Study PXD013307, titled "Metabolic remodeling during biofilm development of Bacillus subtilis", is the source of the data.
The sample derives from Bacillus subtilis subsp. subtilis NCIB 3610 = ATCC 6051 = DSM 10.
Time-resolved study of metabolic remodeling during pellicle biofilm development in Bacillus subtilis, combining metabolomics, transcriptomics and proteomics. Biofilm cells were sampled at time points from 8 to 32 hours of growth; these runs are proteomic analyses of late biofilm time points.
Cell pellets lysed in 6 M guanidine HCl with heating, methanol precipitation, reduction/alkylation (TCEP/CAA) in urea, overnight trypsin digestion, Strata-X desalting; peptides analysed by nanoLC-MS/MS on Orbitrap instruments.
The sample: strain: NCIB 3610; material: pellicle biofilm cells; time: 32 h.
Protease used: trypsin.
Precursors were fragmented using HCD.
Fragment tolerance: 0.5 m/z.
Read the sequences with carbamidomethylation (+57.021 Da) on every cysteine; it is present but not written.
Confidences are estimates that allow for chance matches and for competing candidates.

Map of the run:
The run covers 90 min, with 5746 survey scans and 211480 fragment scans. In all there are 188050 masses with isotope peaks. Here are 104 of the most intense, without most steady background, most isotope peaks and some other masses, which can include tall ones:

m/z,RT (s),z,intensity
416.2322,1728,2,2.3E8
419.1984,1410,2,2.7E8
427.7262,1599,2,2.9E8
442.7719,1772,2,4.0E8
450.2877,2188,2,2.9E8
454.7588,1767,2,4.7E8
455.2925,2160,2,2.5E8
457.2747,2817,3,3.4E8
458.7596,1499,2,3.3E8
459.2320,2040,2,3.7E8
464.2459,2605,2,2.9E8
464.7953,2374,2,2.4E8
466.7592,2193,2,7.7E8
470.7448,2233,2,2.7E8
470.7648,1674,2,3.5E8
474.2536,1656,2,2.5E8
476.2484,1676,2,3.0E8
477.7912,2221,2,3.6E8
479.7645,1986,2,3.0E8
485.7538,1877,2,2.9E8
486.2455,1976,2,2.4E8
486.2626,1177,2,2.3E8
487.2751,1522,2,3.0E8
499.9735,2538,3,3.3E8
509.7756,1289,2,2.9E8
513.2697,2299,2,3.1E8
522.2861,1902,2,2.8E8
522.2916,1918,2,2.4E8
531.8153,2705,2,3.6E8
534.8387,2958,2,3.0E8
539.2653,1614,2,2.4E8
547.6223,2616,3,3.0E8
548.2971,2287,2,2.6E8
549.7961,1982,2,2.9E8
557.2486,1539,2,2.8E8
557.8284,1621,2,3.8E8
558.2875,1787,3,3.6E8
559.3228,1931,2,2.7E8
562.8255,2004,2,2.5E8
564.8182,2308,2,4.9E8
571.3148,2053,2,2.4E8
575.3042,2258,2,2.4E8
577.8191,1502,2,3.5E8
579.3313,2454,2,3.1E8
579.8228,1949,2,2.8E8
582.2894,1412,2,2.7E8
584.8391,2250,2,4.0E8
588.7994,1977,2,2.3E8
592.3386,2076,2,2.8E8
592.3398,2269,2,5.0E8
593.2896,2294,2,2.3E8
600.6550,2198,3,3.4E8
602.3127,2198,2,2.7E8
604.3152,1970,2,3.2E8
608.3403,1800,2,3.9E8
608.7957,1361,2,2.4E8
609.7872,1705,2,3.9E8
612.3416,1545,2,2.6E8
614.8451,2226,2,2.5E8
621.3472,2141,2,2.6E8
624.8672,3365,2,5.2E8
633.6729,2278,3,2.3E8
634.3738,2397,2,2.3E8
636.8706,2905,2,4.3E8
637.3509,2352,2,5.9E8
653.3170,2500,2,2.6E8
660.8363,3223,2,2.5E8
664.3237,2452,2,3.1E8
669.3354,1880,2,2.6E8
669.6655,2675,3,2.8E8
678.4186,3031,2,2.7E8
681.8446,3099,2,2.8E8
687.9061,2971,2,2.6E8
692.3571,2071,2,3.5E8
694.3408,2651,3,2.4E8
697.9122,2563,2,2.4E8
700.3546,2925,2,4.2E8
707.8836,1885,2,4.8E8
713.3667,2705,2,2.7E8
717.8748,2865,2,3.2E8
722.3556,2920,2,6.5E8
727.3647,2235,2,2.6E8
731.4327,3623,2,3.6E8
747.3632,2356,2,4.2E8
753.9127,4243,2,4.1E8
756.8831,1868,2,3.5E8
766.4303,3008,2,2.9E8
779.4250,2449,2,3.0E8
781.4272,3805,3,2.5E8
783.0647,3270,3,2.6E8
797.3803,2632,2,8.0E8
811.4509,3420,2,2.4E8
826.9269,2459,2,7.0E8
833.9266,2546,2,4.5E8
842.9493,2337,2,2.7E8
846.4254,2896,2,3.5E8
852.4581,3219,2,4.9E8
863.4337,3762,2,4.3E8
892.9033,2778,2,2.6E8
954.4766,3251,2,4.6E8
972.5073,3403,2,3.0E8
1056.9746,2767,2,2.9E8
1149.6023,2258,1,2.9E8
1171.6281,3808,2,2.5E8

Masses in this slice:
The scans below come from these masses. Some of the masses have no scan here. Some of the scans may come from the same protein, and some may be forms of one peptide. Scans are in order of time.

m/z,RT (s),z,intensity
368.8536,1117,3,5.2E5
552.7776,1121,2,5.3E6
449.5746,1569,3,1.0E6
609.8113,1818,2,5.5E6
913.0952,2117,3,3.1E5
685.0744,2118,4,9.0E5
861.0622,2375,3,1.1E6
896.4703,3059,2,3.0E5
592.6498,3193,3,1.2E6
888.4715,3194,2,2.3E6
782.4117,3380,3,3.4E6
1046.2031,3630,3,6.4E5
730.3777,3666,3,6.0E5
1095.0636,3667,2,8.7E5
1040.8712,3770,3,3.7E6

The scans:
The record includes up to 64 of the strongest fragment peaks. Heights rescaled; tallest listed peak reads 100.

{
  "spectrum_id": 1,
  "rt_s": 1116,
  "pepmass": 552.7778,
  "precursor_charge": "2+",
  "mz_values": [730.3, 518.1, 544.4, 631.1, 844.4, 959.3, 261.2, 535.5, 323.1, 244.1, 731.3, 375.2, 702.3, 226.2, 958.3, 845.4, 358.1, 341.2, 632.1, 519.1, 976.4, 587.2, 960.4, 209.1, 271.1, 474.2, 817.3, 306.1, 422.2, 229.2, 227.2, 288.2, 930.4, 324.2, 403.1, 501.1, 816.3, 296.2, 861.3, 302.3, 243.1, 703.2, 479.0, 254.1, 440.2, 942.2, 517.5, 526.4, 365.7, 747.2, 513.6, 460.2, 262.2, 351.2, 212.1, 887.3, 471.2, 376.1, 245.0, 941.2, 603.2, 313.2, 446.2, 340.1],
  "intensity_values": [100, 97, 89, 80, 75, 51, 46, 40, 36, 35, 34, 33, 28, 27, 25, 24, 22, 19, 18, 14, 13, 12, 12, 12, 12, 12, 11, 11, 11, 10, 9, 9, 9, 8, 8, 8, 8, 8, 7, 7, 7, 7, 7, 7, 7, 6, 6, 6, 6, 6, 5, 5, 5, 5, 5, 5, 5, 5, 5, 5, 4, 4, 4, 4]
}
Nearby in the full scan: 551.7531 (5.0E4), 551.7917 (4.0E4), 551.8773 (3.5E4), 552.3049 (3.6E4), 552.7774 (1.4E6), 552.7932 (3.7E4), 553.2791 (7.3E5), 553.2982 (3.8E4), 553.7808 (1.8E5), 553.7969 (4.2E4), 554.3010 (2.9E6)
Interpreted peaks: y2-H2O+ 243.1, y2+ 261.2, b2-NH3+ 271.1, b2+ 288.2, y3-NH3+ 358.1, y3+ 375.2, y3+ isotope 376.1, b3+ 403.1, y4+ 474.2, b4-NH3+ 501.1, b4+ 518.1, b4+ isotope 519.1, y5+ 587.2, b5+ 631.1, b5+ isotope 632.1, y6+ 702.3, y6+ isotope 703.2, b6+ 730.3, b6+ isotope 731.3, y7+ 817.3, b7+ 844.4, b7+ isotope 845.4, a8+ 930.4, b8-NH3+ 941.2, b8+ 958.3
Potential peptides: {"MRDDIVNNK": "99%"}

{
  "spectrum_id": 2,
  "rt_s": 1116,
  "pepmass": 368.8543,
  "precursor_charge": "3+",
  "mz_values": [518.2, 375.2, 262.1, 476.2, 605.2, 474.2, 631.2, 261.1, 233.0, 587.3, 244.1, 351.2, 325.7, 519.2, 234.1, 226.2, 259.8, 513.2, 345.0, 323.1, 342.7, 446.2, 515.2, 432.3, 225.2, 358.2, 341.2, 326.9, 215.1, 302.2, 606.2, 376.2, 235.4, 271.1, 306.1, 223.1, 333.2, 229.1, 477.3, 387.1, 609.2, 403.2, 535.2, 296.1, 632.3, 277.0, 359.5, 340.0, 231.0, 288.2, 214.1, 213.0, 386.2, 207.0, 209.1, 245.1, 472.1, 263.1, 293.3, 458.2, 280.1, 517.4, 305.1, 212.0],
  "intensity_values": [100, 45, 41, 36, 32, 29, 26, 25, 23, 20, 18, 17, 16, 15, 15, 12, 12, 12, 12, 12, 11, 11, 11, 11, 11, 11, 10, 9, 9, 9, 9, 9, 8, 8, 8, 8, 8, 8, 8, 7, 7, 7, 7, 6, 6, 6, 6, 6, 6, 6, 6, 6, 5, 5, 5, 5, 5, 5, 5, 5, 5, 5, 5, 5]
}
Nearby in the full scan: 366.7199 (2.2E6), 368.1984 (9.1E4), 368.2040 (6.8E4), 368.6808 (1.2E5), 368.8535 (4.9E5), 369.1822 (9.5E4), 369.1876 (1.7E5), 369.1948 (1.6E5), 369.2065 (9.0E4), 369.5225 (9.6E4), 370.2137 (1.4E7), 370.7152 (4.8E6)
The same neutral mass as scan 1, at another charge and at about the same time. Shared peaks include scan 1's b2+, b3+, b4+, b5+, y2+, y3+, y4+ and y5+.
Interpreted peaks: y2-NH3+ 244.1, b4++ 259.8, y2+ 261.1, b2+ 288.2, y3+ 375.2, y3+ isotope 376.2, b3+ 403.2, y4+ 474.2, b4+ 518.2, b4+ isotope 519.2, y5+ 587.3, b5+ 631.2, b5+ isotope 632.3
Potential peptides: {"MRDDIVNNK": "99%"}

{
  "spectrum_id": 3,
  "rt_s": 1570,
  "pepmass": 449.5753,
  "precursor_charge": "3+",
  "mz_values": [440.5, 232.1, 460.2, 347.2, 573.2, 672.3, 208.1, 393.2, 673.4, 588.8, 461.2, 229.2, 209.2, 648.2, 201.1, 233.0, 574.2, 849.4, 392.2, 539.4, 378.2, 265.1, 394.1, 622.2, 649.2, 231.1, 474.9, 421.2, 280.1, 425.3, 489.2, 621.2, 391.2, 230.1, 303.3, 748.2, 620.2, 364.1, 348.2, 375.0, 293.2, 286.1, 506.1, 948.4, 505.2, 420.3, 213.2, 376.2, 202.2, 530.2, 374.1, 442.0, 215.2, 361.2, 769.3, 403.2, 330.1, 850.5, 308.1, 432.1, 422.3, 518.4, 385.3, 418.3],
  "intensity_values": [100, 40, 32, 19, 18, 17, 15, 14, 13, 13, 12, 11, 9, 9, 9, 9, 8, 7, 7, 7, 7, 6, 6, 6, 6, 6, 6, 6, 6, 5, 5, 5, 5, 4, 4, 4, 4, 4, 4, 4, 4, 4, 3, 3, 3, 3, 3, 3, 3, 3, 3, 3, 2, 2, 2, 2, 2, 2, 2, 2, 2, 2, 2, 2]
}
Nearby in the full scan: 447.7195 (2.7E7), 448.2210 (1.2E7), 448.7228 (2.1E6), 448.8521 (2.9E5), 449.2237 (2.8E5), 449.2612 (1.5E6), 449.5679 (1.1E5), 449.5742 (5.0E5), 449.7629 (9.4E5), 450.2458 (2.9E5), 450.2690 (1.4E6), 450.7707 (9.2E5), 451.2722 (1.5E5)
Interpreted peaks: y2+ 303.3, y10+++ 393.2, y3+ 418.3, y7++ 425.3, y8++ 474.9, y4+ 489.2, y9++ 539.4, y10++ 588.8, y6+ 748.2, y7+ 849.4, y7+ isotope 850.5, y8+ 948.4
Potential peptides: {"AVVEVTCVADRK": "90%"}

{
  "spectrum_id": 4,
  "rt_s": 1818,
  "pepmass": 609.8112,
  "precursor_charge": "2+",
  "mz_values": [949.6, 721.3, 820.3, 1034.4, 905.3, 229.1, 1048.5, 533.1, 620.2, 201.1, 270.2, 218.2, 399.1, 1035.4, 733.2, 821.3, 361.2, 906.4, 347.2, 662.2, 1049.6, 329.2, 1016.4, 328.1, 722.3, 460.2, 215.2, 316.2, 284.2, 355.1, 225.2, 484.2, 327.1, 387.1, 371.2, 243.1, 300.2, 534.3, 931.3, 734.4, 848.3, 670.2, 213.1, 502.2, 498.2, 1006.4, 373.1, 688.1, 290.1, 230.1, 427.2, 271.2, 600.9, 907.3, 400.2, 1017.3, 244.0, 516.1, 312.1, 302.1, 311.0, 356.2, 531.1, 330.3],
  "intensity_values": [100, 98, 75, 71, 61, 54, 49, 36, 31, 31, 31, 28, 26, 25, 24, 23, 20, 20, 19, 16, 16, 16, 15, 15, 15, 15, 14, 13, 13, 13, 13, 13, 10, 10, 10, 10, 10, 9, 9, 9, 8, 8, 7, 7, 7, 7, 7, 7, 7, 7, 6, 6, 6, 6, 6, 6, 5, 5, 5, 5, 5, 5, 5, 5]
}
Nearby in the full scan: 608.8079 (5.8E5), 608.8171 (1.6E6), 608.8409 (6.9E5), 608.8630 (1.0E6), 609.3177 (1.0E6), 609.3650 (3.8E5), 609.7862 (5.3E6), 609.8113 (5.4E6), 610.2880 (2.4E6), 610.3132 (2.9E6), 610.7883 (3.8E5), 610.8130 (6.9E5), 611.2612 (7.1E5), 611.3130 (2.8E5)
Relative to scan 3, the neutral mass is about 128.10 Da lighter. Shifted by that mass: scan 3's y3+ to 290.1 (y2+ here), y4+ to 361.2 (y3+ here), y6+ to 620.2 (y5+ here), y7+ to 721.3 (y6+ here), y8+ to 820.3 (y7+ here).
Interpreted peaks: b3+ 270.2, y2+ 290.1, y3+ 361.2, a4+ 371.2, b4+ 399.1, b4+ isotope 400.2, y4+ 460.2, b5+ 498.2, precursor-H2O++ 600.9, y5+ 620.2, y6+ 721.3, y6+ isotope 722.3, y7+ 820.3, y7+ isotope 821.3, y8+ 949.6, y9+ 1048.5, y9+ isotope 1049.6
Potential peptides: {"AVVEVTCVADR": "99%"}

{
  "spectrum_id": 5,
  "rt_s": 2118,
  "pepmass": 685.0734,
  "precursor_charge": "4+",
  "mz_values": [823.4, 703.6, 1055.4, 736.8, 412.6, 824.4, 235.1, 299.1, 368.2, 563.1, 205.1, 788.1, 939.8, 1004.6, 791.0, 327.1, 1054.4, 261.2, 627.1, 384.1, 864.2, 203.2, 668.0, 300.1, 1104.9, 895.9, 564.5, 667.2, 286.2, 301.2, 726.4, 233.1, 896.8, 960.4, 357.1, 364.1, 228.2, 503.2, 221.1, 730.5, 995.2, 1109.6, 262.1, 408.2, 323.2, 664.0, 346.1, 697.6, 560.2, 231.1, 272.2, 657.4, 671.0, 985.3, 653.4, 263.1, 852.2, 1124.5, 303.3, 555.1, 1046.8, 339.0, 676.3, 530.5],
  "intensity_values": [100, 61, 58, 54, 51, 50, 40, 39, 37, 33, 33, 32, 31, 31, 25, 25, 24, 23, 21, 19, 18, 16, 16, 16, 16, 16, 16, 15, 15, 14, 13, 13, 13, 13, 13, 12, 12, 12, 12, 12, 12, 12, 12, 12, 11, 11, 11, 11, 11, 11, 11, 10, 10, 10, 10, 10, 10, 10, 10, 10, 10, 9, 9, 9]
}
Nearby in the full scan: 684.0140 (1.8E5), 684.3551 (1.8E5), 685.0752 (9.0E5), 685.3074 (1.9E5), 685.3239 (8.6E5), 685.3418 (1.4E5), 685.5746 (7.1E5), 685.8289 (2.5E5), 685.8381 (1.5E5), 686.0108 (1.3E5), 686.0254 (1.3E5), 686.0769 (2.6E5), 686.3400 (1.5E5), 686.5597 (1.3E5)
Interpreted peaks: b2+ 205.1, y2-NH3+ 286.2, y2+ 303.3, b3+ 368.2, a4+ 503.2, y4+ 563.1, y17+++ 703.6, y5+ 726.4, y18+++ 736.8, y12++ 788.1, y19+++ 791.0, y6+ 823.4, y6+ isotope 824.4, y21+++ 864.2, y14++ 895.9, y15++ 939.8, y7+ 960.4, y17++ 1054.4
Potential peptides: {"FGYYVTESSEHNAEYHPYFIKR": "99%"}

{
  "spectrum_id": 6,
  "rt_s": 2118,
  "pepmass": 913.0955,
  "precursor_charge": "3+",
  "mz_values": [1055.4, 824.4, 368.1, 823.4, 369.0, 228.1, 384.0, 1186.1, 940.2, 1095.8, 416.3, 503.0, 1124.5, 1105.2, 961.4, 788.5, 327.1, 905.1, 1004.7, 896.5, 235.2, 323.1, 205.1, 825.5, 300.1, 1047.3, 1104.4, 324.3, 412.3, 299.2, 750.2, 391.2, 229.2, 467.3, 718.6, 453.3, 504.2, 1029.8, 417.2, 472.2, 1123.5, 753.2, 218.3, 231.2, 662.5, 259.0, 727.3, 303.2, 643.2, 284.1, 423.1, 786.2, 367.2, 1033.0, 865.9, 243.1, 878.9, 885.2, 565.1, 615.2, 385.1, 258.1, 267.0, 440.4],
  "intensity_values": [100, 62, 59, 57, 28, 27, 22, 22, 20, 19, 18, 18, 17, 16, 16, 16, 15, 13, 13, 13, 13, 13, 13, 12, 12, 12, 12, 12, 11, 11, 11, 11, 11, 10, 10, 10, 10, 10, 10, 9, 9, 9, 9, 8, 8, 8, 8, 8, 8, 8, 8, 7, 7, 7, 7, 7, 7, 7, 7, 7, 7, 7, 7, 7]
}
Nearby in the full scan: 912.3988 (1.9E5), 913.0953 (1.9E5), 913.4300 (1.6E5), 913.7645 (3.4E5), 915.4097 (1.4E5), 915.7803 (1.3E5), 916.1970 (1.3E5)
Same neutral mass as scan 5, at another charge and at about the same time. Recurring here: that scan's b2+, b3+, y2+ and y6+.
Interpreted peaks: b2+ 205.1, y2+ 303.2, b3+ 368.1, y6++ 412.3, y3+ 416.3, y10++ 662.5, y6+ 823.4, y18++ 1104.4, y8+ 1123.5
Potential peptides: {"FGYYVTESSEHNAEYHPYFIKR": "90%"}

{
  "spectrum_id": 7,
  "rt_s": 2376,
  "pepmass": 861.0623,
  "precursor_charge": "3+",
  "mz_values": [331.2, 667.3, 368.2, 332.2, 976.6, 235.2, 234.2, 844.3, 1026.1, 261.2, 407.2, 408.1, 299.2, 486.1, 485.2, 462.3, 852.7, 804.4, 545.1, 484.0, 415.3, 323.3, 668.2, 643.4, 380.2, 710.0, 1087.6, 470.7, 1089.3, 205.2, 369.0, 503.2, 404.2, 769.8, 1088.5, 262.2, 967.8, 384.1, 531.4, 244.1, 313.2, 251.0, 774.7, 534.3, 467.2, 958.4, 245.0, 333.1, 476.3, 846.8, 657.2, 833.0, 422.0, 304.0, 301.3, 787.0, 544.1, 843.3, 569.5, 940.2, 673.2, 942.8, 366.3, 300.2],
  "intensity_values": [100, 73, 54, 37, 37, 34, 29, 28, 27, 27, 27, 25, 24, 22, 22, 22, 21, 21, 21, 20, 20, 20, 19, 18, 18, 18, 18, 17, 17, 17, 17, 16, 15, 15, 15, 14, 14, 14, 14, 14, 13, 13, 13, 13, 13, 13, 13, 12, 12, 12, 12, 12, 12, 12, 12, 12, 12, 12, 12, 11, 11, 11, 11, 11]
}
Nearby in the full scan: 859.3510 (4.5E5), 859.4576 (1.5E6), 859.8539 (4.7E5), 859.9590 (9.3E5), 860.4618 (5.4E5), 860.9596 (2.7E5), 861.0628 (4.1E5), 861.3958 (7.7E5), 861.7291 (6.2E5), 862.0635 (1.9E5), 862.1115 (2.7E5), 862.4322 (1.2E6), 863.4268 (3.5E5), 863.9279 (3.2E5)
Relative to scan 5, this peptide measures about 156.10 Da lighter. Recurring here: scan 5's b2+ and b3+. Moved by the same mass, divided by the ion's charge: that scan's y4+ to 407.2 (y3+ here), y6+ to 667.3 (y5+ here), y7+ to 804.4 (y6+ here), y12++ to 710.0 (y11++ here), y17++ to 976.6 (y16++ here).
Interpreted peaks: b2+ 205.2, b3+ 368.2, b3+ isotope 369.0, y3+ 407.2, b4+ 531.4, y5+ 667.3, y5+ isotope 668.2, y11++ 710.0, y12++ or b19+++ 774.7, y6+ 804.4, y16++ 976.6, y17++ 1026.1
Potential peptides: {"FGYYVTESSEHNAEYHPYFIK": "99%"}

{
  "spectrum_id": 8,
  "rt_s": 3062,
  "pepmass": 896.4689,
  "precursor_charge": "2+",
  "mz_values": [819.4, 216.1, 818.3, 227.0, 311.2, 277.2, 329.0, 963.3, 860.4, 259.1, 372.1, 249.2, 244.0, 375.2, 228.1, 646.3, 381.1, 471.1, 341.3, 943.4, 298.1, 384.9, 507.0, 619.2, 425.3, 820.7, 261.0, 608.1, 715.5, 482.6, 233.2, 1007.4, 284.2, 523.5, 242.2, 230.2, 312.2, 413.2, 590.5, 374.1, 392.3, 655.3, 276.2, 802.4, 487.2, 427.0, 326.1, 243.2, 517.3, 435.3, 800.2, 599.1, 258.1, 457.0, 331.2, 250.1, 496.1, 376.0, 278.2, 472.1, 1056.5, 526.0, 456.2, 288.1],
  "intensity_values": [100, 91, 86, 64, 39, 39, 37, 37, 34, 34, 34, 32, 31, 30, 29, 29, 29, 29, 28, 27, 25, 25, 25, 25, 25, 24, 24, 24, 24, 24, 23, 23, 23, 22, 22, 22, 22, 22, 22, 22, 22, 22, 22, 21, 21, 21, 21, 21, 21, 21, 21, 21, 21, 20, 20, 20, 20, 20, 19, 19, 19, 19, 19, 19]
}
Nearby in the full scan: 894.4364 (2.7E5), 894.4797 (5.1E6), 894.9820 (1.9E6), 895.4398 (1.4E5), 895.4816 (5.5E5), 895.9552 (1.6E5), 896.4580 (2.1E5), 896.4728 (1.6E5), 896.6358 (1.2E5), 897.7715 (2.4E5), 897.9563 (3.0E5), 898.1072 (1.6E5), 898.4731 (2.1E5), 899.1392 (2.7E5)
Interpreted peaks: b2+ 216.1, y2-NH3+ 259.1, y2+ 276.2, b3-H2O+ 311.2, b3+ 329.0, y3+ 375.2, y5+ 517.3, y6+ 646.3, b6-NH3+ 655.3, y8+ 860.4, y9+ 1007.4
Potential peptides: {"TNINTQLM[+15.9949]TIEAAVTR": "99%"}

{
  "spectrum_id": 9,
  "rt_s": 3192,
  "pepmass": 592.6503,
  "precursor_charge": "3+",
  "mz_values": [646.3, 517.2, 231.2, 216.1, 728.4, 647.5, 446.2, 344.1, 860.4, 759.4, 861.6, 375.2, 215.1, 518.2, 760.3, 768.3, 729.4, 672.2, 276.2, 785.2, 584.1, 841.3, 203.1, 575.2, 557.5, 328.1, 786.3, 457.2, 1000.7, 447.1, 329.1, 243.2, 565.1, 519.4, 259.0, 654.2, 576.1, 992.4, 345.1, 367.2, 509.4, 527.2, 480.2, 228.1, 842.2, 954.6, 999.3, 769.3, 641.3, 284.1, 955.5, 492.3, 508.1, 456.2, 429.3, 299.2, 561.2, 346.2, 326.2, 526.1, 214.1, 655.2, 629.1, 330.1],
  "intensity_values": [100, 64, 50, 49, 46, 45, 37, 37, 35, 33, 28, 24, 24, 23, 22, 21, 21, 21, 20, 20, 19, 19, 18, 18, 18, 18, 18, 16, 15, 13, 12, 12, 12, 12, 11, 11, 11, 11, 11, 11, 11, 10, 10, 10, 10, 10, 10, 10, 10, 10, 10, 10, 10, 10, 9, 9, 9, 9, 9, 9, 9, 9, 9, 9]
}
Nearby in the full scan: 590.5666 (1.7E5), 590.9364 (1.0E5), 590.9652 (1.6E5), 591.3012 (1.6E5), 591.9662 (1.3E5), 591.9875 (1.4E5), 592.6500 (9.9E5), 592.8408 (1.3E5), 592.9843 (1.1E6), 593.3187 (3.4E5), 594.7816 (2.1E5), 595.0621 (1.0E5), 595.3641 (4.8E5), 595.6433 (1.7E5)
Compared with scan 8, the neutral mass is about 15.99 Da lighter. The peaks in common include scan 8's b2+, y2+, y3+, y5+, y6+ and y8+.
Interpreted peaks: b2+ 216.1, y2-NH3+ or y5++ 259.0, y2+ 276.2, y3+ 375.2, y4+ 446.2, y4+ isotope 447.1, b9++ 509.4, y5+ 517.2, y5+ isotope 518.2, b5-NH3+ 527.2, y6+ 646.3, y6+ isotope 647.5, b6-H2O+ 654.2, b6+ 672.2, y7+ 759.4, b7-NH3+ 768.3, b7-NH3+ isotope 769.3, b7+ 785.2, y8+ 860.4
Potential peptides: {"TNINTQLMTIEAAVTR": "99%"}

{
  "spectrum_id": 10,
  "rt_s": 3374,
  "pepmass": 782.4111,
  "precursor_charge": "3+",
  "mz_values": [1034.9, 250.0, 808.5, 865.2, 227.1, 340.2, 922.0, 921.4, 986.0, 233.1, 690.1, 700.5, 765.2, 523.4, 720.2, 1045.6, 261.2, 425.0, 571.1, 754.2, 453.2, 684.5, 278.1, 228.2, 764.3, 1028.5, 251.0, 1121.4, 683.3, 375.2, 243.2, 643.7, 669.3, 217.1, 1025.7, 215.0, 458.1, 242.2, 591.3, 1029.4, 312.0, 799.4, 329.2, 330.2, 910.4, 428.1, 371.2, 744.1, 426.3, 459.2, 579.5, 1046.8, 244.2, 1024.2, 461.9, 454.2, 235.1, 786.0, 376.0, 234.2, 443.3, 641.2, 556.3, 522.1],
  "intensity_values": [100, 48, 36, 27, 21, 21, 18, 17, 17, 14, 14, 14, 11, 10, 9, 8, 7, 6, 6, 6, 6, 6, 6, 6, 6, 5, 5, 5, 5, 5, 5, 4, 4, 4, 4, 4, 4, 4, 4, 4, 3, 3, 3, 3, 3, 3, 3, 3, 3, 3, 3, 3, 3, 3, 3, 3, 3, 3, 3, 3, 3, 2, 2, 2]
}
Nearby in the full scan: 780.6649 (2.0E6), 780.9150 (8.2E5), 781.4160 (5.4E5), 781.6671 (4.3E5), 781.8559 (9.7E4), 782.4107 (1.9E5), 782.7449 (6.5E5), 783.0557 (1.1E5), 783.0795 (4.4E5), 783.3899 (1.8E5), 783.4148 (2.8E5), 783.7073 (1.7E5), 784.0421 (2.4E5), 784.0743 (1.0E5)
Interpreted peaks: a2+ 250.0, b2+ 278.1, b3+ 375.2, y3+ 428.1, y8++ 523.4, y4+ 591.3, y17+++ 690.1, y11++ 700.5, y5+ 720.2, y12++ 765.2, y13++ 808.5, y14++ 865.2, y15++ 921.4, y16++ 986.0, y17++ 1034.9, y8+ 1045.6, y8+ isotope 1046.8
Potential peptides: {"NYPELISELQIPLDEYPRR": "99%"}

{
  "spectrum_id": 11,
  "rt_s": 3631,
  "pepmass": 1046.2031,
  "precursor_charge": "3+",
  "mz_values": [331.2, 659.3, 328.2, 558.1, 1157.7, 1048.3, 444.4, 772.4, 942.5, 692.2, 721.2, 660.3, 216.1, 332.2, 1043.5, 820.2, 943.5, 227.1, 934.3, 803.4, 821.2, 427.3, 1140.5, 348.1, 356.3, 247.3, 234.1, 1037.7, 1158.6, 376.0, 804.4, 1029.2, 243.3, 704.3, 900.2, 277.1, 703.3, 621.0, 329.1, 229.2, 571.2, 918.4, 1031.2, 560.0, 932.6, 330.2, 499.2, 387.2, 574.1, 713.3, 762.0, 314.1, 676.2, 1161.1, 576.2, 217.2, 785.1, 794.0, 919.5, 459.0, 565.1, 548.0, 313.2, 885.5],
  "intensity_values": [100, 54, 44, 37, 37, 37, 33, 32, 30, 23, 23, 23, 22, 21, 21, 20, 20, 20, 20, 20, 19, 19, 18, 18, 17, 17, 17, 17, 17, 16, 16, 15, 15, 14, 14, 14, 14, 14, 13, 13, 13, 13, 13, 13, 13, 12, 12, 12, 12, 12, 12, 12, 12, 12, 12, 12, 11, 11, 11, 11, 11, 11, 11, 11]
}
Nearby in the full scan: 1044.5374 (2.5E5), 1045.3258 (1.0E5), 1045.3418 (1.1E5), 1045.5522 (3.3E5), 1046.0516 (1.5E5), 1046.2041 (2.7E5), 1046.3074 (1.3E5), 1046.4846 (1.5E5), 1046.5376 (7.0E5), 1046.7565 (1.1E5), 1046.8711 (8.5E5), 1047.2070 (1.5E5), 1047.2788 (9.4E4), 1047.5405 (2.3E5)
Interpreted peaks: y2-H2O+ 216.1, b2+ 227.1, y2+ 234.1, y3-H2O+ 313.2, y3-NH3+ 314.1, a3+ 328.2, y3+ 331.2, b3+ 356.3, b4+ 427.3, y4+ 444.4, y5+ 558.1, b5+ 574.1, y6+ 659.3, y6+ isotope 660.3, b6+ 703.3, y7+ 772.4, y8+ 885.5, b8+ 918.4, b17++ 934.3, y9+ 942.5, y9+ isotope 943.5, y10+ 1043.5, y11+ 1157.7, y11+ isotope 1158.6
Potential peptides: {"IIEAM[+15.9949]ETNEPFTFGGNVLNTGLITNLPSK": "99%"}

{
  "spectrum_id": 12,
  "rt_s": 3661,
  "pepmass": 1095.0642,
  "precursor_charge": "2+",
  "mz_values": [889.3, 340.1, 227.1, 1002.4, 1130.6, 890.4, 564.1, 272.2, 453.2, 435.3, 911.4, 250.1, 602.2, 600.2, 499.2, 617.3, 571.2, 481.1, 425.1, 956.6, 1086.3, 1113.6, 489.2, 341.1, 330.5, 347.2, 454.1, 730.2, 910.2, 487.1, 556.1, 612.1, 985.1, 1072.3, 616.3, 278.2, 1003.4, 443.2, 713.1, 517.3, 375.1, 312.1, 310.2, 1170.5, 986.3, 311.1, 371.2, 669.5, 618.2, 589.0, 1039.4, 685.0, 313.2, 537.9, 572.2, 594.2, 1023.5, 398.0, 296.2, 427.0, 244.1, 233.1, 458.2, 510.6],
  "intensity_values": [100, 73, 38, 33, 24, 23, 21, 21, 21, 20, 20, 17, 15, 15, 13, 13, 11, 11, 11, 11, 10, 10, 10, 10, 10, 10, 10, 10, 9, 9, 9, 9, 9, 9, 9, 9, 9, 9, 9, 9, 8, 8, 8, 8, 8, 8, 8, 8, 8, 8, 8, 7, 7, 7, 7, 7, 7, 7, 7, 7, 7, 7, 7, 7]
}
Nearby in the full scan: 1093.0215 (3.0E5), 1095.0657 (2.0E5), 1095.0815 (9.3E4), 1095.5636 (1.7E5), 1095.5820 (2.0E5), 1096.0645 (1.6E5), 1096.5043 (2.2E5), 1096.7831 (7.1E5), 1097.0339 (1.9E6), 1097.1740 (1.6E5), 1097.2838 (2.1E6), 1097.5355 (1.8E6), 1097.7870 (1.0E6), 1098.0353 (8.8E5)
Relative to scan 10, this peptide measures about 156.10 Da lighter. The peaks in common include scan 10's b2+ and b3+. Moved by the same mass, divided by the ion's charge: that scan's y3+ to 272.2 (y2+ here), y4+ to 435.3 (y3+ here), y5+ to 564.1 (y4+ here), y8+ to 889.3 (y7+ here), y17++ to 956.6 (y16++ here).
Interpreted peaks: a2+ 250.1, y2+ 272.2, b2+ 278.2, a3+ 347.2, b3+ 375.1, y3+ 435.3, y4+ 564.1, b5+ 617.3, y7+ 889.3, y7+ isotope 890.4, y16++ 956.6, y8+ 1002.4, y8+ isotope 1003.4, precursor-H2O++ 1086.3, y9-NH3+ 1113.6, y9+ 1130.6
Potential peptides: {"NYPELISELQIPLDEYPR": "99%"}

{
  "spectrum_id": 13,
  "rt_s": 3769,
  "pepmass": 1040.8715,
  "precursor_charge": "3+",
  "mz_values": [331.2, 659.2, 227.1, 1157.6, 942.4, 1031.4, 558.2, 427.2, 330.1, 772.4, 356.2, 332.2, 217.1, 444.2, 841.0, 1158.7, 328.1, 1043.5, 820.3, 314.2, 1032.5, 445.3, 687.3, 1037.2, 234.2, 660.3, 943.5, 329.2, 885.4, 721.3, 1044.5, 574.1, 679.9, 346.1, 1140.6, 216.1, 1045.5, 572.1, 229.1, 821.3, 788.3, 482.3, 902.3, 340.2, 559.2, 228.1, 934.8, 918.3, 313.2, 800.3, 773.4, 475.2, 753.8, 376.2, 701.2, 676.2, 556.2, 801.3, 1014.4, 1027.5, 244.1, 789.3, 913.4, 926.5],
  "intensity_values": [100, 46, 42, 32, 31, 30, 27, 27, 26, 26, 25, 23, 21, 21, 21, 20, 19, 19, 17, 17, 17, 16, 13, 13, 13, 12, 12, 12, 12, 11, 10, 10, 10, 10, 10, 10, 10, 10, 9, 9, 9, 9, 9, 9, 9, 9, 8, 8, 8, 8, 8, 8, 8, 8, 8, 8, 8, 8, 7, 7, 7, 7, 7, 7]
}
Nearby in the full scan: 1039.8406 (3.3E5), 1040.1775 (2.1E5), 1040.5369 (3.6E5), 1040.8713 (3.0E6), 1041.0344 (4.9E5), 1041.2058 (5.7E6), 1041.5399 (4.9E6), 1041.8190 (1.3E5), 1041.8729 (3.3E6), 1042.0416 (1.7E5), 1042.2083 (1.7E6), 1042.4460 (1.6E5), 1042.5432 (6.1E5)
Against scan 11, this peptide measures about 15.99 Da lighter. The peaks in common include that scan's y3+, y4+, y6+, y7+, y8+, y9+, y10+ and y11+. Moved by the same mass: that scan's b6+ to 687.3, b8+ to 902.3.
Interpreted peaks: y2-H2O+ 216.1, y2-NH3+ 217.1, b2+ 227.1, y2+ 234.2, a3+ 328.1, y6++ 330.1, y3+ 331.2, b3+ 356.2, b4+ 427.2, y4+ 444.2, y5+ or b5+ 558.2, y6+ 659.2, y6+ isotope 660.3, b6+ 687.3, y7+ 772.4, y7+ isotope 773.4, b7+ 788.3, y8+ 885.4, b8+ 902.3, y9+ 942.4, y9+ isotope 943.5, b9-NH3+ 1014.4, b9+ 1031.4, b9+ isotope 1032.5, y10+ 1043.5, y10+ isotope 1044.5, y11-NH3+ 1140.6, y11+ 1157.6, y11+ isotope 1158.7
Potential peptides: {"IIEAMETNEPFTFGGNVLNTGLITNLPSK": "99%"}

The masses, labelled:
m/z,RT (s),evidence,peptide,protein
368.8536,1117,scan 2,MRDDIVNNK,melA
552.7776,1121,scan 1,MRDDIVNNK,melA
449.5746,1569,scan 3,AVVEVTCVADRK,melA
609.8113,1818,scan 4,AVVEVTCVADR,melA
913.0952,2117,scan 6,FGYYVTESSEHNAEYHPYFIKR,melA
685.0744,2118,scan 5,FGYYVTESSEHNAEYHPYFIKR,melA
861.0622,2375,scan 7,FGYYVTESSEHNAEYHPYFIK,melA
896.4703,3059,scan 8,TNINTQLM[+15.9949]TIEAAVTR,melA
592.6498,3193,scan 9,TNINTQLMTIEAAVTR,melA
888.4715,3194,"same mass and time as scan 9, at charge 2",TNINTQLMTIEAAVTR,melA
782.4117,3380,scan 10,NYPELISELQIPLDEYPRR,melA
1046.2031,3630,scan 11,IIEAM[+15.9949]ETNEPFTFGGNVLNTGLITNLPSK,melA
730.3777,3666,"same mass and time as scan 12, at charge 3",NYPELISELQIPLDEYPR,melA
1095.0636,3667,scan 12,NYPELISELQIPLDEYPR,melA
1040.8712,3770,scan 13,IIEAMETNEPFTFGGNVLNTGLITNLPSK,melA

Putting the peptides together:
- Scans 1, 2, 3, 4, 5, 6, 7, 8, 9, 10, 11, 12 and 13: 9 peptides of Alpha-galactosidase (melA, O34645). These scans cover residues 241-281, 292-300, 314-354 and 374-389 of its 432 residues.